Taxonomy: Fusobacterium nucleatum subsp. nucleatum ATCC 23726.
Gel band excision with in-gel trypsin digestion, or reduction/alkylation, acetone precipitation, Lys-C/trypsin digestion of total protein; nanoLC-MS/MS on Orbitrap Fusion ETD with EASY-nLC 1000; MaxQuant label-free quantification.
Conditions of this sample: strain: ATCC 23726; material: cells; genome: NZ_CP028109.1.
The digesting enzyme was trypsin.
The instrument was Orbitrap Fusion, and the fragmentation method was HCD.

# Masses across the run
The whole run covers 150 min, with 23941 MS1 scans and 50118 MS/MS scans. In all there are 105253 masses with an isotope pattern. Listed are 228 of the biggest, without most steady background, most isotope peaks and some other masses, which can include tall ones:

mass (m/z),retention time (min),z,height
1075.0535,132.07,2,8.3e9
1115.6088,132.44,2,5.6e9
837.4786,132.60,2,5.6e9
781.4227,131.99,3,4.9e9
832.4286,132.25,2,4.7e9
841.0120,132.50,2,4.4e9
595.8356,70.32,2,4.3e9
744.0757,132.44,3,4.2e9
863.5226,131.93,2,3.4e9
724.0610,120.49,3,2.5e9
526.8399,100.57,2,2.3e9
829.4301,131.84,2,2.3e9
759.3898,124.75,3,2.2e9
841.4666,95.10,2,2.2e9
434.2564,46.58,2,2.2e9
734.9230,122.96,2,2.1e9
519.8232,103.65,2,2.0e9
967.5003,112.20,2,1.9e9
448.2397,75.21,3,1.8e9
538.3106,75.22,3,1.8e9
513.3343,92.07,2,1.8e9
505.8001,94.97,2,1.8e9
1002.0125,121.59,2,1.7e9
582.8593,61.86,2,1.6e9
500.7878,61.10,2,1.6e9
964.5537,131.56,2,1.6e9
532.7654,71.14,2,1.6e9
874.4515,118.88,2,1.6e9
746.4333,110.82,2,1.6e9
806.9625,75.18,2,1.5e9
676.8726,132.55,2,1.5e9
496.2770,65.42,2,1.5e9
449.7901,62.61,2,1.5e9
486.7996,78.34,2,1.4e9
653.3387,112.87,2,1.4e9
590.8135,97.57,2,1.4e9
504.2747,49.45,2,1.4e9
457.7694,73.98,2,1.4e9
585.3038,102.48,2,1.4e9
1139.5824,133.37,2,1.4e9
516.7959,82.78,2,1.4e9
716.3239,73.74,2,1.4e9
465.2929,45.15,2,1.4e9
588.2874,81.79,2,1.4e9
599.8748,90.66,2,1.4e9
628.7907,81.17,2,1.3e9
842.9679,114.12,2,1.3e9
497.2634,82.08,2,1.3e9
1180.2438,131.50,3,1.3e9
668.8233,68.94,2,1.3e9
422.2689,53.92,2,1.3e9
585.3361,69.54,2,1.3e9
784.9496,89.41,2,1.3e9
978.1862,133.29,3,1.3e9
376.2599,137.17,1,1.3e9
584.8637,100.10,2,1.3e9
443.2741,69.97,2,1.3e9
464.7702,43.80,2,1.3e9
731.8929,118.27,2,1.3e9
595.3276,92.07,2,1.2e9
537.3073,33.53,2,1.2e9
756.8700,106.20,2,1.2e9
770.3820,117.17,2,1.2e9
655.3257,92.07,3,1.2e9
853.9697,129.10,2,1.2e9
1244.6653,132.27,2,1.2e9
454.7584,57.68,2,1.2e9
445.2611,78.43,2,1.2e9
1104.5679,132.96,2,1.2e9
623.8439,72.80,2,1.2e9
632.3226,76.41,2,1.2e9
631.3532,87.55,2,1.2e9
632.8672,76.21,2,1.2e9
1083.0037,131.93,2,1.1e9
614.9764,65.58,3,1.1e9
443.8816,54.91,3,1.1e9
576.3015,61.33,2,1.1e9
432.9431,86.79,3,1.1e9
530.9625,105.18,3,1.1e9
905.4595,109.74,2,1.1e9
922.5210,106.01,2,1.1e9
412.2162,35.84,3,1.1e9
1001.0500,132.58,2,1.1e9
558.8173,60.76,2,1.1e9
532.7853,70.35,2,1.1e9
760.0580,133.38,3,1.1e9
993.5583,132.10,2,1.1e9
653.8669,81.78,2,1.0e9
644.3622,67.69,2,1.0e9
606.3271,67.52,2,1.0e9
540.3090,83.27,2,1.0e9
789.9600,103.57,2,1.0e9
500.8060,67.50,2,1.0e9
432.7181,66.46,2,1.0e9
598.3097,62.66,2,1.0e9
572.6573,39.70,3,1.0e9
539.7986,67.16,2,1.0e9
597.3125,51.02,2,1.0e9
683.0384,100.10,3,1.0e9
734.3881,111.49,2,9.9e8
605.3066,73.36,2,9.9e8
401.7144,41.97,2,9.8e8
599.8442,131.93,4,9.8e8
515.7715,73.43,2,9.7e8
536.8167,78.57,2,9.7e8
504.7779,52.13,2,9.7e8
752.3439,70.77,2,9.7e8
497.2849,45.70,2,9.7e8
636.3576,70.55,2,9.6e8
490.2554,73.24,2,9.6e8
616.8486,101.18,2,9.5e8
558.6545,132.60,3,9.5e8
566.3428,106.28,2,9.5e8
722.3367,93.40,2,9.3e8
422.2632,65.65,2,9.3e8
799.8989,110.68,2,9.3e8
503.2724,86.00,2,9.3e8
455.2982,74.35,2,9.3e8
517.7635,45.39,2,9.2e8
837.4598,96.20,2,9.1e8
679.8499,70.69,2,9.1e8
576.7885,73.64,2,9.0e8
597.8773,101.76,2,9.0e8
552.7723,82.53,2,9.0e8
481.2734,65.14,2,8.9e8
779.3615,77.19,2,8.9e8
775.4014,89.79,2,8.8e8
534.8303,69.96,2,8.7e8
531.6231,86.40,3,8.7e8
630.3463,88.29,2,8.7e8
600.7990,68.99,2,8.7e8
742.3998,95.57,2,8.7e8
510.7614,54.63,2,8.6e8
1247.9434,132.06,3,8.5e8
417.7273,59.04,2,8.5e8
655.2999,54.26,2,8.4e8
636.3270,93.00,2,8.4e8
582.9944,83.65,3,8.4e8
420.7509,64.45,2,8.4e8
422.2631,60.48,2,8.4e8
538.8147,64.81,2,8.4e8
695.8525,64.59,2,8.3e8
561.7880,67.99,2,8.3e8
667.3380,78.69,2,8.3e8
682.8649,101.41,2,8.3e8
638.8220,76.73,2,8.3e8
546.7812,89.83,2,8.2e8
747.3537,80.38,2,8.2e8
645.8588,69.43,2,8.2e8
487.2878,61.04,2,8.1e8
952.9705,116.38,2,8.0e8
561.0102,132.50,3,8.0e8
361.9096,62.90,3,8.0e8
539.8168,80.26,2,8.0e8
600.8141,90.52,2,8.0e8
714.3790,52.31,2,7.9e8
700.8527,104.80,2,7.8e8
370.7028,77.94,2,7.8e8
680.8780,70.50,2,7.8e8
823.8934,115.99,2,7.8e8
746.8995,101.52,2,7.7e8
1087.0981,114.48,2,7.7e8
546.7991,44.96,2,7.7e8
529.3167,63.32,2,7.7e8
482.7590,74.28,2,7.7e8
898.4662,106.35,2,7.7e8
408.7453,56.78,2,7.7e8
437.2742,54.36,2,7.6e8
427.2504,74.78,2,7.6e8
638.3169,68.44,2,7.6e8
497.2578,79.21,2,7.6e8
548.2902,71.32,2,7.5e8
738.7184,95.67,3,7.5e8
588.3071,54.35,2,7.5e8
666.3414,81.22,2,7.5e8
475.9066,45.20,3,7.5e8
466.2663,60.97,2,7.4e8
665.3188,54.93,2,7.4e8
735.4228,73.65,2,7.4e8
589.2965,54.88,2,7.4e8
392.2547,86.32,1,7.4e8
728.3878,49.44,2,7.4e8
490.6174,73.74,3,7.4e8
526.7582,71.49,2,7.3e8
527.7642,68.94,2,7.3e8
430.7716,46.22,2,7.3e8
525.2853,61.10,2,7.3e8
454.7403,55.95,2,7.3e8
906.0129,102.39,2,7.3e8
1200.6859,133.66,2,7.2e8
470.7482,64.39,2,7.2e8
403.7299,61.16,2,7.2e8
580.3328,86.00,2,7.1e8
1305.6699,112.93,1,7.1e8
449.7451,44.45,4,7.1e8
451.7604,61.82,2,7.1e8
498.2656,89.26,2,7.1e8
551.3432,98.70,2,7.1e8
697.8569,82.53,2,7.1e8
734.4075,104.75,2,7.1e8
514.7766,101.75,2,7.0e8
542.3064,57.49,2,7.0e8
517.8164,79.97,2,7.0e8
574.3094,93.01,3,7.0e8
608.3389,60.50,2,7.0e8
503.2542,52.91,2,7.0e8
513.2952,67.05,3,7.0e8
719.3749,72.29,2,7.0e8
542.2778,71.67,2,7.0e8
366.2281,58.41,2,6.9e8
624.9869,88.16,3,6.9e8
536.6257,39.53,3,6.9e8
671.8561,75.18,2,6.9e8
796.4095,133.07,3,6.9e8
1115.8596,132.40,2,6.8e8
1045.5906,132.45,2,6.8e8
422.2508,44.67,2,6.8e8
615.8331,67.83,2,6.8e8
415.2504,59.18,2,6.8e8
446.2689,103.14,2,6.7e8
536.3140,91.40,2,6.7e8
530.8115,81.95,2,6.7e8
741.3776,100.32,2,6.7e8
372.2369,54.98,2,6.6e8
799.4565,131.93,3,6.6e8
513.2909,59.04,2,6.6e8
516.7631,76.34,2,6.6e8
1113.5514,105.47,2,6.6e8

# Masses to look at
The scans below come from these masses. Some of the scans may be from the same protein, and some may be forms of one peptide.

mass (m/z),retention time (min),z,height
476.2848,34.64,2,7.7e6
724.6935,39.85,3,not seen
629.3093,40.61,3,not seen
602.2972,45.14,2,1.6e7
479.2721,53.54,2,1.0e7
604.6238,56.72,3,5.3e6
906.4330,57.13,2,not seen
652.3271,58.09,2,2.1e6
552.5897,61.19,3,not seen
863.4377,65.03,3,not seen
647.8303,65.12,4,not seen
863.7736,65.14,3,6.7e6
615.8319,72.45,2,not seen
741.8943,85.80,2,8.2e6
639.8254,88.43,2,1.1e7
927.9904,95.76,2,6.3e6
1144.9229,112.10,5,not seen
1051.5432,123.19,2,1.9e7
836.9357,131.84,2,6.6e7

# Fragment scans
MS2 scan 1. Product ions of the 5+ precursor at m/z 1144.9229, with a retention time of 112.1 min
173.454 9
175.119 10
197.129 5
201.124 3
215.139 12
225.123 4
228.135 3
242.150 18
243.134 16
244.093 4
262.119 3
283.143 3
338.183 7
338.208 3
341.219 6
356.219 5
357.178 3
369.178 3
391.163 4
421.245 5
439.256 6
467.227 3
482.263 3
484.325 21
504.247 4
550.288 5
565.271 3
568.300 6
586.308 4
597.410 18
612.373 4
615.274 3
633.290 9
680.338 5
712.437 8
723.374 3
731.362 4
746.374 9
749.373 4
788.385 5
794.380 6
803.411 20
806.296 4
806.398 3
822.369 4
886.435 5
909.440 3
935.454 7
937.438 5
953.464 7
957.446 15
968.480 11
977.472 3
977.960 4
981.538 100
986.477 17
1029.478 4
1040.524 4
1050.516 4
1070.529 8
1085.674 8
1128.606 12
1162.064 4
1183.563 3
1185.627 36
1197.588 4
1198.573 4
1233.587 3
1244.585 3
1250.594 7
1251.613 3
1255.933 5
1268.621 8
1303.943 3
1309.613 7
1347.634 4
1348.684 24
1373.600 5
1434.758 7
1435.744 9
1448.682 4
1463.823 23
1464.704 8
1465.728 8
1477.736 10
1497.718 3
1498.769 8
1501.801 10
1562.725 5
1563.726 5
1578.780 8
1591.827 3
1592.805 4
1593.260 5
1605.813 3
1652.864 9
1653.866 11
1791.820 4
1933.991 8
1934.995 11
ID: unknown

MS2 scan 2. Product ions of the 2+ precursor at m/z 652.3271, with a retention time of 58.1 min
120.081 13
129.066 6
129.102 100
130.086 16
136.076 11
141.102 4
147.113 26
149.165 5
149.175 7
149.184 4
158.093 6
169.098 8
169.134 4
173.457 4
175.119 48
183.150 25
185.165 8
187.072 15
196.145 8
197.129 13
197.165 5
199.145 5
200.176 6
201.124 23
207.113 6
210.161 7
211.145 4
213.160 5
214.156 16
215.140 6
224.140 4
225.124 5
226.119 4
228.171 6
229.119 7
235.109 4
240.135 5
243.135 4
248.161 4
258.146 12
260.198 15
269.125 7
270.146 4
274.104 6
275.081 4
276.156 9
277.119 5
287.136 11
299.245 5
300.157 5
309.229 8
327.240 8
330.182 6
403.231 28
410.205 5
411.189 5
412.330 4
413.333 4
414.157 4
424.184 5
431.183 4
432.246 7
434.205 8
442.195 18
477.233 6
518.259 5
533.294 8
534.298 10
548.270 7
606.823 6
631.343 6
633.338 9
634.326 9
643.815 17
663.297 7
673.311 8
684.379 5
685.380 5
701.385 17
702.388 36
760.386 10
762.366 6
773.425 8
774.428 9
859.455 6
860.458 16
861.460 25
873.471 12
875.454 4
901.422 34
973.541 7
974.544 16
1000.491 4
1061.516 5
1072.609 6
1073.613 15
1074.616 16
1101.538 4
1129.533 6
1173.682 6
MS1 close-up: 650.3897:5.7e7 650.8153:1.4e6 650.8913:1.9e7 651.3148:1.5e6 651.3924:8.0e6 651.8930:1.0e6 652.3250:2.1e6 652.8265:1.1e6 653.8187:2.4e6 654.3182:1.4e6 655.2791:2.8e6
ID: NC[Carbamidomethyl]RIEIDVER
Certainty: confident
Not ruled out: none
Protein: R3H domain protein (HMPREF0397_1504, D5RE69)
Assignments: y1-NH3 (158.093), y1 (175.119), b2 (275.081), y2-NH3 (287.136), y3 (403.231), b3-NH3 (414.157), b3 (431.183), y4 (518.259), y5 (631.343), prec-NH3++ (643.815), b5 (673.311), y6 (760.386), y7 (873.471), b7 (901.422), b8 (1000.491), a9 (1101.538), b9 (1129.533)

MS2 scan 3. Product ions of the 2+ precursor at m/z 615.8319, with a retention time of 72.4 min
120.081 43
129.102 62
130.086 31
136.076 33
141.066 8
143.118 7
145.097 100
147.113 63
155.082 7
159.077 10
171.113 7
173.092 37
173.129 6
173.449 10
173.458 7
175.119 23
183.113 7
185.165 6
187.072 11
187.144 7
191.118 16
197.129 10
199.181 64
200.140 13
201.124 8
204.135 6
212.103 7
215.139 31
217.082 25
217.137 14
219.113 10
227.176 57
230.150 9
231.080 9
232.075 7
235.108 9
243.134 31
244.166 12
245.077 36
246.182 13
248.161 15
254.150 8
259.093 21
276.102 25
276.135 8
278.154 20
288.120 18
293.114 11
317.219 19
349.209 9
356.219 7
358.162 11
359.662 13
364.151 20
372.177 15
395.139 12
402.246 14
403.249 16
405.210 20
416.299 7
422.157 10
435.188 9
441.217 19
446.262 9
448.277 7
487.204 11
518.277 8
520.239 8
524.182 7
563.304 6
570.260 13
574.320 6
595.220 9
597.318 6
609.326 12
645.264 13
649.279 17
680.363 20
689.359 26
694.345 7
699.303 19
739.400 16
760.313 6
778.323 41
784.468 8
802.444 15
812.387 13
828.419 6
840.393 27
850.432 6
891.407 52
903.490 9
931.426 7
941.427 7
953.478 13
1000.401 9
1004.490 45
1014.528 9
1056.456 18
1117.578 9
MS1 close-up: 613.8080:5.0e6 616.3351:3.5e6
ID: ILIIEEDTER
Certainty: confident
Not ruled out: none
Protein: Cof-like hydrolase (HMPREF0397_1290, D5RDK5)
Assignments: y1 (175.119), a2 (199.181), b2 (227.176), y3 (405.210), y4 (520.239), y5 (649.279), y6-H2O (760.313), y6 (778.323), y7 (891.407), y8 (1004.490), y9 (1117.578)
Another precursor seems to contribute: TADEIEEYMK (2+, m/z 614.77): y1 (147.113), b2 (173.092), y2 (278.154), b3 (288.120), y3 (441.217), y4 (570.260), y5 (699.303), y6 (812.387), y7 (941.427), y8 (1056.456)

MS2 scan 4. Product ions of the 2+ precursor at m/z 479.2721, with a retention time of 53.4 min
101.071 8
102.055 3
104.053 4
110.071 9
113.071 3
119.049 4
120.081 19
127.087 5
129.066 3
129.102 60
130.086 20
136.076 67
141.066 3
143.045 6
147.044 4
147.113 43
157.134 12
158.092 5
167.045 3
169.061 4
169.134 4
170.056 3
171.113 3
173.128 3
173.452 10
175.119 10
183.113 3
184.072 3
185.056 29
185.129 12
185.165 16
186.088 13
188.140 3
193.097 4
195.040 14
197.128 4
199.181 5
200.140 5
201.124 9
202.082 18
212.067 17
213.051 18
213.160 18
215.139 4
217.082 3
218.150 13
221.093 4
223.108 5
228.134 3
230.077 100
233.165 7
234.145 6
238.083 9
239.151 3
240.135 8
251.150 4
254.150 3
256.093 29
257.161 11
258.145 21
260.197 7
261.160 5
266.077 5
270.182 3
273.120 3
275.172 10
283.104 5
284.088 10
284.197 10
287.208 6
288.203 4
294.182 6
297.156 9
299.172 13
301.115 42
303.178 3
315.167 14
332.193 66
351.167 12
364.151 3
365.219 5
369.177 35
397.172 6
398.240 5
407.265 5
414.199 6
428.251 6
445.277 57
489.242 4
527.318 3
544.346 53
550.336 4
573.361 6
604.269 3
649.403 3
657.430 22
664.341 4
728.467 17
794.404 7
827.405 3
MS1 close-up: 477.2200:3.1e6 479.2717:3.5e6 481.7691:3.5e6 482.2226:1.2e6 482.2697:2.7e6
ID: DNALVIGQK
Certainty: confident
Not ruled out: none
Protein: R3H domain protein (HMPREF0397_1504, D5RE69)
Assignments: immonium Q (101.071), y1-H2O (129.102), y1-NH3 (130.086), y1 (147.113), internal AL-CO (157.134), internal NA-CO (158.092), internal IG (171.113), internal AL (185.129), internal LV-CO (185.165), internal NA (186.088), a2 (202.082), b2-H2O (212.067), b2-NH3 (213.051), internal LV (213.160), b2 (230.077), y2-H2O (257.161), y2-NH3 (258.145), internal VIG (270.182), a3 (273.120), y2 (275.172), b3-H2O (283.104), b3-NH3 (284.088), internal ALV (284.197), internal NAL (299.172), b3 (301.115), y3-NH3 (315.167), y3 (332.193), b4-NH3 (397.172), internal NALV (398.240), b4 (414.199), y4-NH3 (428.251), y4 (445.277), y5-NH3 (527.318), y5 (544.346), y6 (657.430), y7 (728.467), b8-NH3 (794.404)

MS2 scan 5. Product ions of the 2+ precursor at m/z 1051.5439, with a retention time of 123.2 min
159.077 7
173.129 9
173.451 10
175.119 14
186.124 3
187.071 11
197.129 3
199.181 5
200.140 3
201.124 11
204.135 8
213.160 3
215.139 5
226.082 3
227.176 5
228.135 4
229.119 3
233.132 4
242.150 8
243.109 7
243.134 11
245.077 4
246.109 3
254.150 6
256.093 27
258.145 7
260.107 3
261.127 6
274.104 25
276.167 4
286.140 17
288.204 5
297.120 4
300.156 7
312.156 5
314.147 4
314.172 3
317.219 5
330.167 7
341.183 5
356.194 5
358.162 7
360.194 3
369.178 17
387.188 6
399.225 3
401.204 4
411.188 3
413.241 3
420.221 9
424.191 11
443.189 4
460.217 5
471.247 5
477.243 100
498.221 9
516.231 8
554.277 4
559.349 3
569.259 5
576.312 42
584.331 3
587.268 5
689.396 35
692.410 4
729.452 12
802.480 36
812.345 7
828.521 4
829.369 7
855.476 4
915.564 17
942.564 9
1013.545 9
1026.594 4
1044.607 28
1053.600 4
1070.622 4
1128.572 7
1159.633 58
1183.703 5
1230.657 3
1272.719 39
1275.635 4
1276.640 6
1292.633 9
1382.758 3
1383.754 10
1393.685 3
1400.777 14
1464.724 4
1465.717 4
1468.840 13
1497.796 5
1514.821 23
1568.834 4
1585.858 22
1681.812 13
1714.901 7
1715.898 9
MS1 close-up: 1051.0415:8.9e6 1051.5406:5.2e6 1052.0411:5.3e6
ID: unidentified
Some peaks fit a peptide that may have been co-isolated: DASLEANQIDEILLVGGSTR (2+, m/z 1051.04): y1 (175.119), b2 (187.071), b3 (274.104), y2 (276.167), b4 (387.188), y4 (420.221), y5 (477.243), b5 (516.231), y6 (576.312), b6 (587.268), y7 (689.396), y8 (802.480), b8 (829.369), y9 (915.564), y10 (1044.607), y11 (1159.633), y12 (1272.719), y13 (1400.777), y14 (1514.821), y15 (1585.858), y16 (1714.901)

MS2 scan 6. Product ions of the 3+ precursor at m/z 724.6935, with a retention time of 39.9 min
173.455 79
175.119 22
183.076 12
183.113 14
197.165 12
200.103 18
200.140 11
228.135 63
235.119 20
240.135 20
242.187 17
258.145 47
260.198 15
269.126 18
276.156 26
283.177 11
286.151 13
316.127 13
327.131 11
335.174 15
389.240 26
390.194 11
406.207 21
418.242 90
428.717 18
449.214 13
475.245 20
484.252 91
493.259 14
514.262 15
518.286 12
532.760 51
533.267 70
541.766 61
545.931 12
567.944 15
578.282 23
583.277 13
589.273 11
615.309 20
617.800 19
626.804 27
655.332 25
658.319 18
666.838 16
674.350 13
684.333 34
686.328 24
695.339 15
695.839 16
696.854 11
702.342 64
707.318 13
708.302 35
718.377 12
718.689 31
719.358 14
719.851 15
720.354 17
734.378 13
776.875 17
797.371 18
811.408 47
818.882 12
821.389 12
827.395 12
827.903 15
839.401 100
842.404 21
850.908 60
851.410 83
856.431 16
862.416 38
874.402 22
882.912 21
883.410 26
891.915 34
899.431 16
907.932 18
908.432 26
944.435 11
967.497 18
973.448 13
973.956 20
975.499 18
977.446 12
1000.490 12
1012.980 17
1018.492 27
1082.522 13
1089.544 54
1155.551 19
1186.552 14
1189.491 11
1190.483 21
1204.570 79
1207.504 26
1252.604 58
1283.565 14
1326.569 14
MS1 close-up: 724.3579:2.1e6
ID: ERVETSHKN[Deamidated]NIENTELEK at M+1
Certainty: probable
Not ruled out: none
Protein: R3H domain protein (HMPREF0397_1504, D5RE69)
Assignments: internal NI-CO (200.140), internal NI (228.135), y2-H2O (258.145), b2-NH3 (269.126), y2 (276.156), b2 (286.151), y3 (389.240), b8-H2O++ (475.245), b8++ (484.252), b4 (514.262), y4 (518.286), b9-H2O++ (532.760), b9-H2O++ isotope (533.267), b9++ (541.766), b5 (615.309), b11++ (655.332), y11-NH3++ (658.319), y11++ (666.838), a6 (674.350), b6-H2O (684.333), b6 (702.342), prec-NH3+++ (718.689), b12++ (719.851), b12++ isotope (720.354), b13++ (776.875), a7 (811.408), b14-NH3++ (818.882), b7-H2O (821.389), b14++ (827.395), b14++ isotope (827.903), b7 (839.401), y7 (862.416), b15-H2O++ (882.912), b15-NH3++ (883.410), b15++ (891.915), b8 (967.497), y8 (975.499), b17++ (1012.980), b9 (1082.522), y9 (1089.544), y10-H2O (1186.552), y10 (1204.570)

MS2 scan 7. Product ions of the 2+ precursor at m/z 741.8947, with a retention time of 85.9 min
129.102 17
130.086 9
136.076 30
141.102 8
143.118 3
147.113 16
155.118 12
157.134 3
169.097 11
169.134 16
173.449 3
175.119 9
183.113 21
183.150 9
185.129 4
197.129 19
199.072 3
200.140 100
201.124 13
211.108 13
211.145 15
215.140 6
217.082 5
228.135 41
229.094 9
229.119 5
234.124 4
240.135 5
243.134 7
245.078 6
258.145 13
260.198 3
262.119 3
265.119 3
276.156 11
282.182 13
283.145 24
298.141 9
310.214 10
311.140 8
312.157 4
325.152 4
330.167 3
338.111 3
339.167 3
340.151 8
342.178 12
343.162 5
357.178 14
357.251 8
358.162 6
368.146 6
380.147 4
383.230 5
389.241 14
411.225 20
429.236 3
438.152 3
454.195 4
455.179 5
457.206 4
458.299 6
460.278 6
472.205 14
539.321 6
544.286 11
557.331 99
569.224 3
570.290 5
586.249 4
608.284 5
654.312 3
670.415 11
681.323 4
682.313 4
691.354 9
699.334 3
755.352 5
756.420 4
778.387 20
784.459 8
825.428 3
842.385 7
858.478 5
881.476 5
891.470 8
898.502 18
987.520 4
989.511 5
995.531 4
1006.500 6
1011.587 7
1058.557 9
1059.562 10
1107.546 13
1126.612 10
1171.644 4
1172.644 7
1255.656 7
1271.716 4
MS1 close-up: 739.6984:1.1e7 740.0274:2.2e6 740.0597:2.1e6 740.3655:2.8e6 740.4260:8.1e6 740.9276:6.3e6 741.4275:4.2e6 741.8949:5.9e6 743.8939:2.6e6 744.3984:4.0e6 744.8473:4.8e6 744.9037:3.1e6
ID: NLEDINNLPALEK
Certainty: confident
Not ruled out: none
Protein: Cof-like hydrolase (HMPREF0397_1290, D5RDK5)
Assignments: y1-H2O (129.102), y1-NH3 (130.086), internal PA-CO (141.102), y1 (147.113), internal AL-CO (157.134), internal PA (169.097), internal LP-CO (183.150), internal AL (185.129), a2 (200.140), internal DI-CO (201.124), b2-NH3 (211.108), internal LP (211.145), internal LE-CO (215.140), internal ED-CO (217.082), b2 (228.135), internal NN (229.094), internal DI (229.119), internal LE (243.134), internal ED (245.078), y2-H2O (258.145), y2 (276.156), internal LPA (282.182), b3-H2O (339.167), b3-NH3 (340.151), internal INN (342.178), internal DIN (343.162), b3 (357.178), internal LED (358.162), y3 (389.241), internal PALE (411.225), b4-H2O (454.195), b4-NH3 (455.179), internal DINN (457.206), y4 (460.278), b4 (472.205), y5-H2O (539.321), y5 (557.331), y6 (670.415), b6-H2O (681.323), b6-NH3 (682.313), b6 (699.334), y7 (784.459), y8-NH3 (881.476), y8 (898.502), y9 (1011.587), y10 (1126.612), y11 (1255.656)

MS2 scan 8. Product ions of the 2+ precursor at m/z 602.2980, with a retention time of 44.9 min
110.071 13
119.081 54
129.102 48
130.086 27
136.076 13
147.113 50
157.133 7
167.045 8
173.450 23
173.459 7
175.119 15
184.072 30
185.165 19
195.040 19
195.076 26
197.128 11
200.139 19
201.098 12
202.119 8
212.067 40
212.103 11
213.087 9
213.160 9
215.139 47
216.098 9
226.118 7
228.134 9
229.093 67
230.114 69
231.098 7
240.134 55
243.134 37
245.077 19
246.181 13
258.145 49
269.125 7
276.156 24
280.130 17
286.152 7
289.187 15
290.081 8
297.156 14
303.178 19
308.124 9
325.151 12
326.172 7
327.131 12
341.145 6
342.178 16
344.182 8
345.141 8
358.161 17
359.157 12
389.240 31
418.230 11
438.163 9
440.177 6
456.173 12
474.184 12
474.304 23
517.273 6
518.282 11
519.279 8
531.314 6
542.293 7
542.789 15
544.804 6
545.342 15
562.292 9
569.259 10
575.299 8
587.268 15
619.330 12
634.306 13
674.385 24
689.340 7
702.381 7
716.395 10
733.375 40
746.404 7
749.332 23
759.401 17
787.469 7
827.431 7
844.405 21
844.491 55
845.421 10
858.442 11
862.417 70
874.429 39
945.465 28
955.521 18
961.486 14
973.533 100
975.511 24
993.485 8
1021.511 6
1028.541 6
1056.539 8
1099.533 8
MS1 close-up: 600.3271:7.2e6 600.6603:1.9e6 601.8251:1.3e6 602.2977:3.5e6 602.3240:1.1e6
ID: NNIENTELEK
Certainty: confident
Not ruled out: none
Protein: R3H domain protein (HMPREF0397_1504, D5RE69)
Assignments: y1-H2O (129.102), y1-NH3 (130.086), y1 (147.113), a2 (201.098), b2-NH3 (212.067), b2 (229.093), y2-H2O (258.145), y2 (276.156), b3-NH3 (325.151), internal TEL-H2O (326.172), internal ENT-H2O (327.131), b3 (342.178), internal TEL (344.182), internal ENT (345.141), y3 (389.240), internal ENTE (474.184), y4 (518.282), y5 (619.330), y6 (733.375), y7-H2O (844.405), y7 (862.417)
Another precursor seems to contribute: TQEGIERLEK (2+, m/z 601.82): b2 (230.114), b3 (359.157), y4 (545.342), y5 (674.385), y6 (787.469), y7 (844.491), y8 (973.533), b9 (1056.539)

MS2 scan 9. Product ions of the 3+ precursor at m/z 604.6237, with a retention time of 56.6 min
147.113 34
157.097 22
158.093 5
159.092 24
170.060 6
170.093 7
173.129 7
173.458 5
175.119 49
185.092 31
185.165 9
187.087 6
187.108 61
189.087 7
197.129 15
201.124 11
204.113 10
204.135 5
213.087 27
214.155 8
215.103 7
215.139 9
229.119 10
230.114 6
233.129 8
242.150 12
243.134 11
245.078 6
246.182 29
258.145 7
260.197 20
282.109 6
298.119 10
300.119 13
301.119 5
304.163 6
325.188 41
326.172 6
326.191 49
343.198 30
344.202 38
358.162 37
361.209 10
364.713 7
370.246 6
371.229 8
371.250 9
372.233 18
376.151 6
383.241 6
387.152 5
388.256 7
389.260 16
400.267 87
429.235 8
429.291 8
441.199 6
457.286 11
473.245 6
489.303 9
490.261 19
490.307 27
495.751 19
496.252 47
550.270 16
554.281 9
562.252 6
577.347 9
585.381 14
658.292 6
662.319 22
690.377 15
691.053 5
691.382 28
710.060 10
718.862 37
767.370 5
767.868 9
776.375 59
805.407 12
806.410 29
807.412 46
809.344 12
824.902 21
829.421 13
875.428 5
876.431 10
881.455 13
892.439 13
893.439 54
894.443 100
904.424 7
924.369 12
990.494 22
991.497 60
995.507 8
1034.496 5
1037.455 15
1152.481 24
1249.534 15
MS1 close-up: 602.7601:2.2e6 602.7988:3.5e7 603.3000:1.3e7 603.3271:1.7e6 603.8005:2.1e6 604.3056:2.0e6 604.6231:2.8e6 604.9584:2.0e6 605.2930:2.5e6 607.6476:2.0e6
ID: YPDLDTYSEGRDPKR
Certainty: confident
Not ruled out: none
Protein: R3H domain protein (HMPREF0397_1504, D5RE69)
Assignments: y1-NH3 (158.093), y1 (175.119), a2 (233.129), y6++ (364.713), b3 (376.151), y3-NH3 (383.241), y3 (400.267), y7++ (429.235), y14+++ (550.270), y9++ (554.281), y11++ (662.319), y12++ (718.862), y13-H2O++ (767.370), y13-NH3++ (767.868), y13++ (776.375), y14++ (824.902)

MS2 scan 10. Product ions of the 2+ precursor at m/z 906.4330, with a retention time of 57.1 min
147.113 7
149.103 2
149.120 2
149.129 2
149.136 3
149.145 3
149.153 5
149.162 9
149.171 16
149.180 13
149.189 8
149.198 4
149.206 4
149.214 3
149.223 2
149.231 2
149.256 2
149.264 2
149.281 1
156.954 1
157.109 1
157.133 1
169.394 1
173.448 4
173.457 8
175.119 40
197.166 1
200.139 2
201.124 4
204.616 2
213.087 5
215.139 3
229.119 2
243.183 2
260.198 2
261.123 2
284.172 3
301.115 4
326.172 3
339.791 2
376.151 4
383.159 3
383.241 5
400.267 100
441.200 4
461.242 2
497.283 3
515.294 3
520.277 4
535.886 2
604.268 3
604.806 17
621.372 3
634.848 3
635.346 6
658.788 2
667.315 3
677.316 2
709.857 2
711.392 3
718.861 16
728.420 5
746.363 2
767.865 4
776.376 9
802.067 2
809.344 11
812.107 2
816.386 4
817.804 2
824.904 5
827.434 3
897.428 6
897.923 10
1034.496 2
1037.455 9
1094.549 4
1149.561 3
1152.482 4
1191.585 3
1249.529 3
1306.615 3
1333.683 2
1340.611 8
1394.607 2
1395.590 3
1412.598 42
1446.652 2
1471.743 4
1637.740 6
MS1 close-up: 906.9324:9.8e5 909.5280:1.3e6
Same neutral mass as scan 9, at another charge. Shared peaks include scan 9's b3, y1, y3, y12++, y13++ and y14++.
ID: YPDLDTYSEGRDPKR
Certainty: confident
Not ruled out: none
Protein: R3H domain protein (HMPREF0397_1504, D5RE69)
Assignments: y1-H2O (157.109), y1 (175.119), internal DL-CO (201.124), internal PD (213.087), internal DL (229.119), b2 (261.123), internal PDL (326.172), b3 (376.151), y3-NH3 (383.241), y3 (400.267), internal PDLD (441.200), y4-H2O (497.283), y4 (515.294), b5 (604.268), y10++ (604.806), y12-H2O++ (709.857), y6-NH3 (711.392), y12++ (718.861), y6 (728.420), y13-NH3++ (767.865), y13++ (776.376), y14-NH3++ (816.386), y14++ (824.904), prec-H2O++ (897.428), prec-NH3++ (897.923), y10-NH3 (1191.585), y11-NH3 (1306.615), b12 (1412.598), b14 (1637.740)

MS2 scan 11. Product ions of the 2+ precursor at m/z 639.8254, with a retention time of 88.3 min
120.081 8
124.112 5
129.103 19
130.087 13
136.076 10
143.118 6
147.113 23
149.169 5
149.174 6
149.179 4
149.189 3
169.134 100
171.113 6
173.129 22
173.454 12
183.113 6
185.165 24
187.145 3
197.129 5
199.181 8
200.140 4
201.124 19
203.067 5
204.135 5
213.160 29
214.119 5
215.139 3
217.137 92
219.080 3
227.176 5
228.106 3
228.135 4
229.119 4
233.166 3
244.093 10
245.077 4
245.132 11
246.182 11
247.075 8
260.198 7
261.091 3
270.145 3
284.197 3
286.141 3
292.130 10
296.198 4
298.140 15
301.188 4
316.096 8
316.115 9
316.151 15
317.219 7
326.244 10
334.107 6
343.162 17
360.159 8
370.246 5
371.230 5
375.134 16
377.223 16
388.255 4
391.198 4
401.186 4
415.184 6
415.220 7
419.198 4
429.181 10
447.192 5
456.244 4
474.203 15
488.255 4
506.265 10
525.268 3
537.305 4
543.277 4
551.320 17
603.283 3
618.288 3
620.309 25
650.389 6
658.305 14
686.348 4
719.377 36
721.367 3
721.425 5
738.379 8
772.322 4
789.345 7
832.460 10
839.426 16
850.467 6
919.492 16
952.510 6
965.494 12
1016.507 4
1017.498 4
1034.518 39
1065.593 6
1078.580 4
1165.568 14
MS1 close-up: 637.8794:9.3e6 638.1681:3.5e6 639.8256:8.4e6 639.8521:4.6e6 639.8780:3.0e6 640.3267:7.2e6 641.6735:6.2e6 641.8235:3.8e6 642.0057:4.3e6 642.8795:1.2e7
ID: IMDSIVNEMVK
Certainty: confident
Not ruled out: none
Protein: Uncharacterized protein (HMPREF0397_1477, D5RE42)
Assignments: y1-H2O (129.103), y1-NH3 (130.087), y1 (147.113), a2 (217.137), b2 (245.132), y2 (246.182), internal DSI-H2O (298.140), internal MDS-H2O (316.096), internal DSI (316.151), internal MDS (334.107), internal VNE (343.162), b3 (360.159), internal NEM (375.134), y3 (377.223), internal DSIV (415.220), a4 (419.198), b4-H2O (429.181), b4 (447.192), internal IVNE (456.244), internal VNEM (474.203), y4-H2O (488.255), y4 (506.265), y5-NH3 (603.283), y5 (620.309), y6 (719.377), y7 (832.460), y8 (919.492), y9-H2O (1016.507), y9-NH3 (1017.498), y9 (1034.518), y10 (1165.568)

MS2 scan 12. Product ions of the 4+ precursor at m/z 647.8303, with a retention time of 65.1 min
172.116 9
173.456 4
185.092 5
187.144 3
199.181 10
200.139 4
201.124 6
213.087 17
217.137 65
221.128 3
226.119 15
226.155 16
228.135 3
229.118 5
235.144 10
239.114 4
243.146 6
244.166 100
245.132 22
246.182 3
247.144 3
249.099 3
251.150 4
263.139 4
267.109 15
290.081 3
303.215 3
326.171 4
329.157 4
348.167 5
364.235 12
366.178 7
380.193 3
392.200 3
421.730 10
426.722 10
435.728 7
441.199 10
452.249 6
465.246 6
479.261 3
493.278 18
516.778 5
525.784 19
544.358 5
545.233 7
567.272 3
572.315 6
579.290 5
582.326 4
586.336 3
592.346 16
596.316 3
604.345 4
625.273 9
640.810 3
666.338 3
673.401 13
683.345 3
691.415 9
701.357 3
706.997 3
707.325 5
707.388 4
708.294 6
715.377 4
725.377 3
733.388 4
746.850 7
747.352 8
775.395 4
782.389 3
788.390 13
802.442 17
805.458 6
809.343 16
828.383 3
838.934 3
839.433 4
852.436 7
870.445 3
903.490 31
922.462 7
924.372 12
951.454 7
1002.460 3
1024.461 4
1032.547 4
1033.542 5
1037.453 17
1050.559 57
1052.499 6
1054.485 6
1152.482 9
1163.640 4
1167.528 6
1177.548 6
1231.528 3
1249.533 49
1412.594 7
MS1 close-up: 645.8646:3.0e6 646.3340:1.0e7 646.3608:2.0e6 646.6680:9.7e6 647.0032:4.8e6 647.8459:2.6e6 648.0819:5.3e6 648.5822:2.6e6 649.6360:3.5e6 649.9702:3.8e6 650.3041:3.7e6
ID: IIHEVVNKYPDLDTYSEGRDPK
Certainty: confident
Not ruled out: none
Protein: R3H domain protein (HMPREF0397_1504, D5RE69)
Assignments: a2 (199.181), y2-H2O (226.155), y2 (244.166), b4++ (247.144), internal PDL (326.171), internal GRD (329.157), internal HEV-H2O (348.167), b3 (364.235), internal HEV (366.178), internal IHE (380.193), internal PDLD (441.199), internal HEVV (465.246), internal IHEV (479.261), b4 (493.278), y5 (572.315), b5 (592.346), y11++ (640.810), b6-H2O (673.401), y6-H2O (683.345), b6 (691.415), y6 (701.357), y13++ (746.850), y13++ isotope (747.352), b20+++ (782.389), y7 (788.390), b7 (805.458), y14++ (828.383), y8 (951.454), y9 (1052.499), y10 (1167.528)
Another precursor seems to contribute: MIFTEEQLRK (2+, m/z 647.85): b2 (245.132), y2 (303.215), b3 (392.200), y4 (544.358), y6 (802.442), y7 (903.490), y8 (1050.559), y9 (1163.640)

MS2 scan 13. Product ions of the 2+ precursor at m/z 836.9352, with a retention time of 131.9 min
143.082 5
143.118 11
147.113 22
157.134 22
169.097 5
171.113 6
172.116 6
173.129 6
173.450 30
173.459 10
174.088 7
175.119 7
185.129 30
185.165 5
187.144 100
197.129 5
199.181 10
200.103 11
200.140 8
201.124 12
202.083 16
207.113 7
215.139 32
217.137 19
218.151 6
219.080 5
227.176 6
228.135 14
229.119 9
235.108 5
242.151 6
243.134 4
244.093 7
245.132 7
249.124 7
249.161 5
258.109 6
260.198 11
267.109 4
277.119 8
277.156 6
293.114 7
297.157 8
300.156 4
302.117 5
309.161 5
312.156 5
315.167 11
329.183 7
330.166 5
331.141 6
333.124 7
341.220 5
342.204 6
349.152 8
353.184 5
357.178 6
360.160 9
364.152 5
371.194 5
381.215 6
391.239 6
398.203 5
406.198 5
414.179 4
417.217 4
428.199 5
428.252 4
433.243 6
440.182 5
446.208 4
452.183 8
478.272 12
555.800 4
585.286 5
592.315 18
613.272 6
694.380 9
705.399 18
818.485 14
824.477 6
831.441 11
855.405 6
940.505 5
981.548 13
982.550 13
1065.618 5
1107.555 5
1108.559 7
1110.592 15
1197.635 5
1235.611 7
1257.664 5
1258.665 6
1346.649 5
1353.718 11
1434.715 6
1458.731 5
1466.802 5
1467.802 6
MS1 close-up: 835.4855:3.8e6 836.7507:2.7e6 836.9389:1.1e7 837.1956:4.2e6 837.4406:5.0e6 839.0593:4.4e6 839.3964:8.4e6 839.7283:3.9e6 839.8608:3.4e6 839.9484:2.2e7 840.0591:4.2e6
ID: TLNSFEYLLNSMIK
Certainty: possible
Not ruled out: TLNSFEYILNSMIK (possible)
Protein: R3H domain protein (HMPREF0397_1504, D5RE69)
Assignments, assuming the first: y1 (147.113), a2 (187.144), b2-H2O (197.129), b2 (215.139), y2 (260.198), internal LNS-H2O (297.157), b3-NH3 (312.156), internal LNS (315.167), b3 (329.183), internal NSF-H2O (331.141), internal NSM (333.124), internal LLN (341.220), internal NSF (349.152), internal SFE (364.152), y3 (391.239), b4-H2O (398.203), internal EYL (406.198), internal LLNS (428.252), internal FEY (440.182), internal LNSM (446.208), y4 (478.272), y9++ (555.800), y5 (592.315), y6 (705.399), y7 (818.485), y8 (981.548), y8 isotope (982.550), y9 (1110.592), y10 (1257.664), y10 isotope (1258.665), y12 (1458.731)

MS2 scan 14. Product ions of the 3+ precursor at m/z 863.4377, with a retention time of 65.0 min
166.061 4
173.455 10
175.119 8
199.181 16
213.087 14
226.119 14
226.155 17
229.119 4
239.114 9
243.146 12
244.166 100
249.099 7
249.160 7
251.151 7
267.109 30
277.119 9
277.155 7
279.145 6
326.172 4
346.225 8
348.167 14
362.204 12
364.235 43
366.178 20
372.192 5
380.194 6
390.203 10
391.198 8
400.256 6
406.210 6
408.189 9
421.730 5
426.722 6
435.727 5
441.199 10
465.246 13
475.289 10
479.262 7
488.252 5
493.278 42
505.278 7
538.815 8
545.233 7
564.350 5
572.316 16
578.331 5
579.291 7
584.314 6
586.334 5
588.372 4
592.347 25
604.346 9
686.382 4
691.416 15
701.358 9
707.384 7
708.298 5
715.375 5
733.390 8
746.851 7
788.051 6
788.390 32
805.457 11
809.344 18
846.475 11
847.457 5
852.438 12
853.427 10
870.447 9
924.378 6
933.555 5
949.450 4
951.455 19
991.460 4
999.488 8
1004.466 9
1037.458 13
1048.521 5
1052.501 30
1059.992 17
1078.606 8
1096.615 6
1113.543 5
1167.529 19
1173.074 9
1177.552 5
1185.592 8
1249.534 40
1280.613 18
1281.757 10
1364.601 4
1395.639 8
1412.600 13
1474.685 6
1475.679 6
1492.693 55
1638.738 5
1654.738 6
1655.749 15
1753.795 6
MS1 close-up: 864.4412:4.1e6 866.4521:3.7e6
The same neutral mass as scan 12, at another charge and at about the same time. The peaks in common include scan 12's y2, y5, y6, y7, y8, y9, y10 and y13++.
ID: IIHEVVNKYPDLDTYSEGRDPK
Certainty: confident
Not ruled out: none
Protein: R3H domain protein (HMPREF0397_1504, D5RE69)
Assignments: a2 (199.181), internal PD (213.087), y2-H2O (226.155), internal EV (229.119), internal HE-CO (239.114), internal NK (243.146), y2 (244.166), internal HE-H2O (249.099), internal IH (251.151), internal HE (267.109), internal PDL (326.172), b3-H2O (346.225), internal HEV-H2O (348.167), b3 (364.235), internal HEV (366.178), internal IHE (380.194), internal NKY (406.210), internal PDLD (441.199), internal HEVV (465.246), internal IHEV (479.262), b4 (493.278), internal VNKY (505.278), a5 (564.350), y5 (572.316), b5 (592.347), b6 (691.416), y6 (701.358), y13++ (746.851), y20+++ (788.051), y7 (788.390), b7 (805.457), b8 (933.555), y16++ (949.450), y8 (951.455), y18++ (1048.521), y9 (1052.501), b9-H2O (1078.606), b9 (1096.615), y10 (1167.529), b20++ (1173.074), y11 (1280.613), y12 (1395.639), y13-H2O (1474.685), y13-NH3 (1475.679), y13 (1492.693), y14-NH3 (1638.738), y14 (1655.749)

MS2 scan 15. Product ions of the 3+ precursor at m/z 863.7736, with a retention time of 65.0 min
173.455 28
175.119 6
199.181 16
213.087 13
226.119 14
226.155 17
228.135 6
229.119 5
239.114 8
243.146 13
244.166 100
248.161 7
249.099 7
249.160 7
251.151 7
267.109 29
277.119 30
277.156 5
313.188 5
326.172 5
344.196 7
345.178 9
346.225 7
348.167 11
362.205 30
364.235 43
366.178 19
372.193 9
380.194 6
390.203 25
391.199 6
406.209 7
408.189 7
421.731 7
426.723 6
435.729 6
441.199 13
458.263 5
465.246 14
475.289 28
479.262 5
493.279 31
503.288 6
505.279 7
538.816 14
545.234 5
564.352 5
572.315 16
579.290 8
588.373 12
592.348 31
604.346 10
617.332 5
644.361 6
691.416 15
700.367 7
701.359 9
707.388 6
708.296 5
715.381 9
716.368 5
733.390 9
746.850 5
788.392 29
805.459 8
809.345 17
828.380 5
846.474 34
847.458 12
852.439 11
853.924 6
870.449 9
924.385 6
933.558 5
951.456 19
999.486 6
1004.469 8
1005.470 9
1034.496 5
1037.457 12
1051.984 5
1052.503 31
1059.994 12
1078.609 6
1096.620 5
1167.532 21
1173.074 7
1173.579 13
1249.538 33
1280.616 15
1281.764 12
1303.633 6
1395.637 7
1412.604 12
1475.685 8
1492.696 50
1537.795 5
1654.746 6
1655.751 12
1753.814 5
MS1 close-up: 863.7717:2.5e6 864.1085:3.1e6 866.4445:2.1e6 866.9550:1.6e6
ID: IIHEVVNKYPDLDTYSEGRDPK at M+1
Certainty: confident
Not ruled out: none
Protein: R3H domain protein (HMPREF0397_1504, D5RE69)
Assignments: a2 (199.181), y2-H2O (226.155), y2 (244.166), internal VVN (313.188), internal PDL (326.172), b3-H2O (346.225), internal HEV-H2O (348.167), b3 (364.235), internal HEV (366.178), internal IHE (380.194), internal NKY (406.209), internal PDLD (441.199), internal HEVV (465.246), internal IHEV (479.262), b4 (493.279), internal VNKY (505.279), a5 (564.352), y5 (572.315), b5 (592.348), b6 (691.416), y6 (701.359), y13++ (746.850), y7 (788.392), b7 (805.459), y14++ (828.380), b8 (933.558), y8 (951.456), y9-H2O (1034.496), y9 (1052.503), b9-H2O (1078.609), b9 (1096.620), y10 (1167.532), b20++ (1173.074), b20++ isotope (1173.579), y11 (1280.616), y12 (1395.637), y13 (1492.696), y14 (1655.751)

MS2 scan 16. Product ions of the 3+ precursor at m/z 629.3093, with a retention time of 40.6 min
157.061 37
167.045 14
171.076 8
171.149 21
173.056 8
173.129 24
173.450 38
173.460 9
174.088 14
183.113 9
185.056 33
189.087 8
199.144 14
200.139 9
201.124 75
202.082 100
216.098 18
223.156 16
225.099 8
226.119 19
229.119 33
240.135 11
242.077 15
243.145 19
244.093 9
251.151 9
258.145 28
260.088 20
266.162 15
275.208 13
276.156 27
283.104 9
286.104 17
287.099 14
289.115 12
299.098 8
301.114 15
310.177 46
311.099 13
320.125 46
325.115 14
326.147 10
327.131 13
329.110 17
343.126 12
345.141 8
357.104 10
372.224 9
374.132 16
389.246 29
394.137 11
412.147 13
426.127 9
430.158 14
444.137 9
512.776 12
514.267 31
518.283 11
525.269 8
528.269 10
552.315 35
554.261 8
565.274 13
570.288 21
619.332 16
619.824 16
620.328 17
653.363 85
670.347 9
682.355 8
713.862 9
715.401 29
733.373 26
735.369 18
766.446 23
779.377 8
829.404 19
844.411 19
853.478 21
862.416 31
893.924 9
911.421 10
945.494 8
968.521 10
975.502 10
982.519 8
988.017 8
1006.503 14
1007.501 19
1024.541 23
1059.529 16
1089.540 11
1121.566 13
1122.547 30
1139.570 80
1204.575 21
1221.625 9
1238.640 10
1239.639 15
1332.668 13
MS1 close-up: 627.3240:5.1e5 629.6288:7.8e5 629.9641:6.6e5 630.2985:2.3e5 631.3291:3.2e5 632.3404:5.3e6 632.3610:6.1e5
Against scan 8, this peptide measures about 682.32 Da heavier. The peaks in common include that scan's y2, y3, y4, y5, y6 and y7. Moved by the same mass: that scan's b2 to 911.421 (b8 here).
ID: VETSHKN[Deamidated]NIENTELEK
Certainty: likely
Not ruled out: VETSHKNN[Deamidated]IENTELEK (unlikely)
Protein: R3H domain protein (HMPREF0397_1504, D5RE69)
Assignments, assuming the first: a2 (201.124), b2 (229.119), y2-H2O (258.145), y2 (276.156), internal TSH (326.147), internal ENT-H2O (327.131), internal ENT (345.141), y3 (389.246), y4 (518.283), b5 (554.261), y5 (619.332), b6 (682.355), y6 (733.373), y12++ (735.369), b7-H2O (779.377), y14++ (829.404), y7-H2O (844.411), y7 (862.416), y15++ (893.924), b8 (911.421), y8 (975.502), b9-H2O (1006.503), y9 (1089.540), y10 (1204.575), y11 (1332.668)

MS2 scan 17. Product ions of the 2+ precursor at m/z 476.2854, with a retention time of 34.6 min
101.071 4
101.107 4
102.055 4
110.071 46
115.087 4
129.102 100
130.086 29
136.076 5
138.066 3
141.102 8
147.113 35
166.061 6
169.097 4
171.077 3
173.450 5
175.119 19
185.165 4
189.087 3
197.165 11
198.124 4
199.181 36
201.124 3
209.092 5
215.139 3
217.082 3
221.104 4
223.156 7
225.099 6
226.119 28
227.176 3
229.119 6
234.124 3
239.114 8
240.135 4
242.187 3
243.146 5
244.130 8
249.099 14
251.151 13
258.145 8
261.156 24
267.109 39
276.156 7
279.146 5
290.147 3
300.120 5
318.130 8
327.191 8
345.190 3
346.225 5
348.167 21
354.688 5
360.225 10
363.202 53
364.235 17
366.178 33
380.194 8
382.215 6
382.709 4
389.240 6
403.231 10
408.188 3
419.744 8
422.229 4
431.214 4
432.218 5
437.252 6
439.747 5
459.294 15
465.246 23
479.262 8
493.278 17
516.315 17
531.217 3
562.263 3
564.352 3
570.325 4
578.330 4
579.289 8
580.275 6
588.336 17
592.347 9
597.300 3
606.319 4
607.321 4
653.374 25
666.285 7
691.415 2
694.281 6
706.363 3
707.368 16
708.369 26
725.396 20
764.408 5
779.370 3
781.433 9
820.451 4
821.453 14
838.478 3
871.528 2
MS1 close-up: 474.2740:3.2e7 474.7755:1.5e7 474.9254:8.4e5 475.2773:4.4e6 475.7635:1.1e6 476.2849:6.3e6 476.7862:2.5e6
Relative to scan 14, the neutral mass is about 1636.74 Da lighter. Recurring here: that scan's b3, b4, b5 and b6.
ID: IIHEVVNK
Certainty: confident
Not ruled out: none
Protein: R3H domain protein (HMPREF0397_1504, D5RE69)
Assignments: immonium K (101.107), immonium E (102.055), immonium H (110.071), y1-H2O (129.102), y1-NH3 (130.086), y1 (147.113), a2 (199.181), b2 (227.176), y2-H2O (243.146), y2-NH3 (244.130), y2 (261.156), b3-H2O (346.225), internal HEV-H2O (348.167), y6-NH3++ (354.688), y3 (360.225), y6++ (363.202), b3 (364.235), internal HEV (366.178), internal IHE (380.194), b7++ (403.231), y7++ (419.744), y4 (459.294), internal HEVV (465.246), internal IHEV (479.262), b4 (493.278), a5 (564.352), y5-H2O (570.325), y5 (588.336), b5 (592.347), b6 (691.415), y6-NH3 (708.369), y6 (725.396), y7-NH3 (821.453), y7 (838.478)

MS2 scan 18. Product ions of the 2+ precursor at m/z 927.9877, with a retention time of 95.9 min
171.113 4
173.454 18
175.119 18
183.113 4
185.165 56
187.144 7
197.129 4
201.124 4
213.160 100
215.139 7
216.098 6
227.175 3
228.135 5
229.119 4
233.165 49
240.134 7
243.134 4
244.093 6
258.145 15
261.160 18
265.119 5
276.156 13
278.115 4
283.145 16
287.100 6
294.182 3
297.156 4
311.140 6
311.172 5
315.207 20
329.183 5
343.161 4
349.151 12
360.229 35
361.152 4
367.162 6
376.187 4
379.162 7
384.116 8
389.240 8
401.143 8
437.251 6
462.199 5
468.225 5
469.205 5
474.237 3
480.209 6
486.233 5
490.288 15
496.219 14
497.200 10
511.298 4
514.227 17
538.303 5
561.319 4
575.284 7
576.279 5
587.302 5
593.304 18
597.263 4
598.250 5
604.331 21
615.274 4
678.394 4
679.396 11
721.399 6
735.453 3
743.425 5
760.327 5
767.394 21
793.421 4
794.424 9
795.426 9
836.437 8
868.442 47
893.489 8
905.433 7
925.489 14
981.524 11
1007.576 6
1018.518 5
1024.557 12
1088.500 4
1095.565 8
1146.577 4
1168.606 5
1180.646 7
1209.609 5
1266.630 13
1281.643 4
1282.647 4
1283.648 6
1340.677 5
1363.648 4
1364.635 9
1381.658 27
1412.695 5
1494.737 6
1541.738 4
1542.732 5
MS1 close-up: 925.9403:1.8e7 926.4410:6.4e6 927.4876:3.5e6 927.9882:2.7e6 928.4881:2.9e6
ID: VLFIN[Deamidated]GNNITYNTIEK at M+1
Certainty: probable
Not ruled out: none
Protein: Uncharacterized protein (HMPREF0397_1477, D5RE42)
Assignments: a2 (185.165), internal IT-CO (187.144), internal IT-H2O (197.129), internal IN[Deamidated]-CO (201.124), b2 (213.160), internal IT (215.139), internal NT (216.098), internal NI (228.135), internal IN[Deamidated] (229.119), internal LF-CO (233.165), internal IE (243.134), y2-H2O (258.145), internal LF (261.160), internal TY (265.119), y2 (276.156), internal YN (278.115), internal N[Deamidated]GN (287.100), internal NIT-H2O (311.172), internal NIT (329.183), b3 (360.229), internal TYN-H2O (361.152), internal FIN[Deamidated] (376.187), internal TYN (379.162), y3 (389.240), internal N[Deamidated]GNN (401.143), internal TYNT (480.209), y4 (490.288), y5-NH3 (587.302), y5 (604.331), y6 (767.394), y7 (868.442), y8 (981.524), y9 (1095.565), y10 (1209.609), y11 (1266.630), y12-H2O (1363.648), y12-NH3 (1364.635), y12 (1381.658), y13 (1494.737)

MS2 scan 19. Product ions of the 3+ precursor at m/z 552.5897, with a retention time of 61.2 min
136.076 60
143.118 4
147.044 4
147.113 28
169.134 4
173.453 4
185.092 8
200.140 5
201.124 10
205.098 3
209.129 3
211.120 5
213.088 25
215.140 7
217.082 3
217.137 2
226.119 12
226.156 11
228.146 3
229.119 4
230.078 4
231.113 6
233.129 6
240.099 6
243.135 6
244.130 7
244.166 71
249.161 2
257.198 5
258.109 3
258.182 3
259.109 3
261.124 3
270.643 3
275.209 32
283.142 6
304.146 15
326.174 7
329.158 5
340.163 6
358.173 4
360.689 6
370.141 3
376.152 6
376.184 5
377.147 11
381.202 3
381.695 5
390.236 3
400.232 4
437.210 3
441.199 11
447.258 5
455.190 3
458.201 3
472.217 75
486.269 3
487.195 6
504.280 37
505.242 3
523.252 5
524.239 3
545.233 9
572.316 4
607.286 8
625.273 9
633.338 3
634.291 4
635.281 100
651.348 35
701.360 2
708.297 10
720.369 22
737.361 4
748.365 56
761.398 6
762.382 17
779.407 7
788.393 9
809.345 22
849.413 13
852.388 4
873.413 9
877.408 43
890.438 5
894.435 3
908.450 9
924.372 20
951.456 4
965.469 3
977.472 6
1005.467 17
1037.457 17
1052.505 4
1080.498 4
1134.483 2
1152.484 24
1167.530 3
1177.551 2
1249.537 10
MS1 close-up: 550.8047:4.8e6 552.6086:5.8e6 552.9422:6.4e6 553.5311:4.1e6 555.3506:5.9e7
Relative to scan 10, this peptide measures about 156.10 Da lighter. The peaks in common include that scan's b2 and b3. Moved by the same mass: that scan's y3 to 244.166 (y2 here), y6 to 572.316 (y5 here).
ID: YPDLDTYSEGRDPK
Certainty: confident
Not ruled out: none
Protein: R3H domain protein (HMPREF0397_1504, D5RE69)
Assignments: immonium Y (136.076), y1 (147.113), y2-H2O (226.156), a2 (233.129), y2 (244.166), b2 (261.124), b3 (376.152), y5 (572.316), y6 (701.360), y7 (788.393), y8 (951.456), y9 (1052.505), y10 (1167.530)
Another precursor seems to contribute: AREDYLEQFGGDKK (3+, m/z 552.61): b2 (228.146), y2 (275.209), y3 (390.236), y4 (447.258), b4 (472.217), y5 (504.280), b5 (635.281), y6 (651.348), b6 (748.365), y7 (779.407), b7 (877.408), y8 (908.450), b8 (1005.467)

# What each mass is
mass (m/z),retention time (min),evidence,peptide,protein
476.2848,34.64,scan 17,IIHEVVNK,R3H domain protein (D5RE69)
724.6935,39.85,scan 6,ERVETSHKN[Deamidated]NIENTELEK at M+1,R3H domain protein (D5RE69)
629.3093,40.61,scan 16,VETSHKN[Deamidated]NIENTELEK (site uncertain),R3H domain protein (D5RE69)
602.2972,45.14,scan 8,NNIENTELEK,R3H domain protein (D5RE69)
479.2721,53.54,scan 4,DNALVIGQK,R3H domain protein (D5RE69)
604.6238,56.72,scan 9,YPDLDTYSEGRDPKR,R3H domain protein (D5RE69)
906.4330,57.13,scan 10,YPDLDTYSEGRDPKR,R3H domain protein (D5RE69)
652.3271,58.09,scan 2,NC[Carbamidomethyl]RIEIDVER,R3H domain protein (D5RE69)
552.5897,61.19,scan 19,YPDLDTYSEGRDPK,R3H domain protein (D5RE69)
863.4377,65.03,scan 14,IIHEVVNKYPDLDTYSEGRDPK,R3H domain protein (D5RE69)
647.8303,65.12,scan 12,IIHEVVNKYPDLDTYSEGRDPK,R3H domain protein (D5RE69)
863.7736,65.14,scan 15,IIHEVVNKYPDLDTYSEGRDPK at M+1,R3H domain protein (D5RE69)
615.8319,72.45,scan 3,ILIIEEDTER,Cof-like hydrolase (D5RDK5)
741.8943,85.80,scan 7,NLEDINNLPALEK,Cof-like hydrolase (D5RDK5)
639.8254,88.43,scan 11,IMDSIVNEMVK,Uncharacterized protein (D5RE42)
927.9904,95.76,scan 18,VLFIN[Deamidated]GNNITYNTIEK at M+1,Uncharacterized protein (D5RE42)
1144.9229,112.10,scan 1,not assigned,-
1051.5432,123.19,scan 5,not assigned,-
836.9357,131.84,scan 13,TLNSFEYLLNSMIK (I or L uncertain),R3H domain protein (D5RE69)

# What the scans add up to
- Scans 2, 4, 6, 8, 9, 10, 12, 13, 14, 15, 16, 17 and 19: 10 peptides of R3H domain protein (HMPREF0397_1504, D5RE69). These scans cover residues 89-106, 143-151, 154-177 and 216-238 of its 247 residues.
- Scans 3 and 7: 2 peptides of Cof-like hydrolase (HMPREF0397_1290, D5RDK5). These scans cover residues 135-157 of its 265 residues.
- Scans 11 and 18: 2 peptides of Uncharacterized protein (HMPREF0397_1477, D5RE42). These scans cover residues 152-167 and 208-218 of its 224 residues.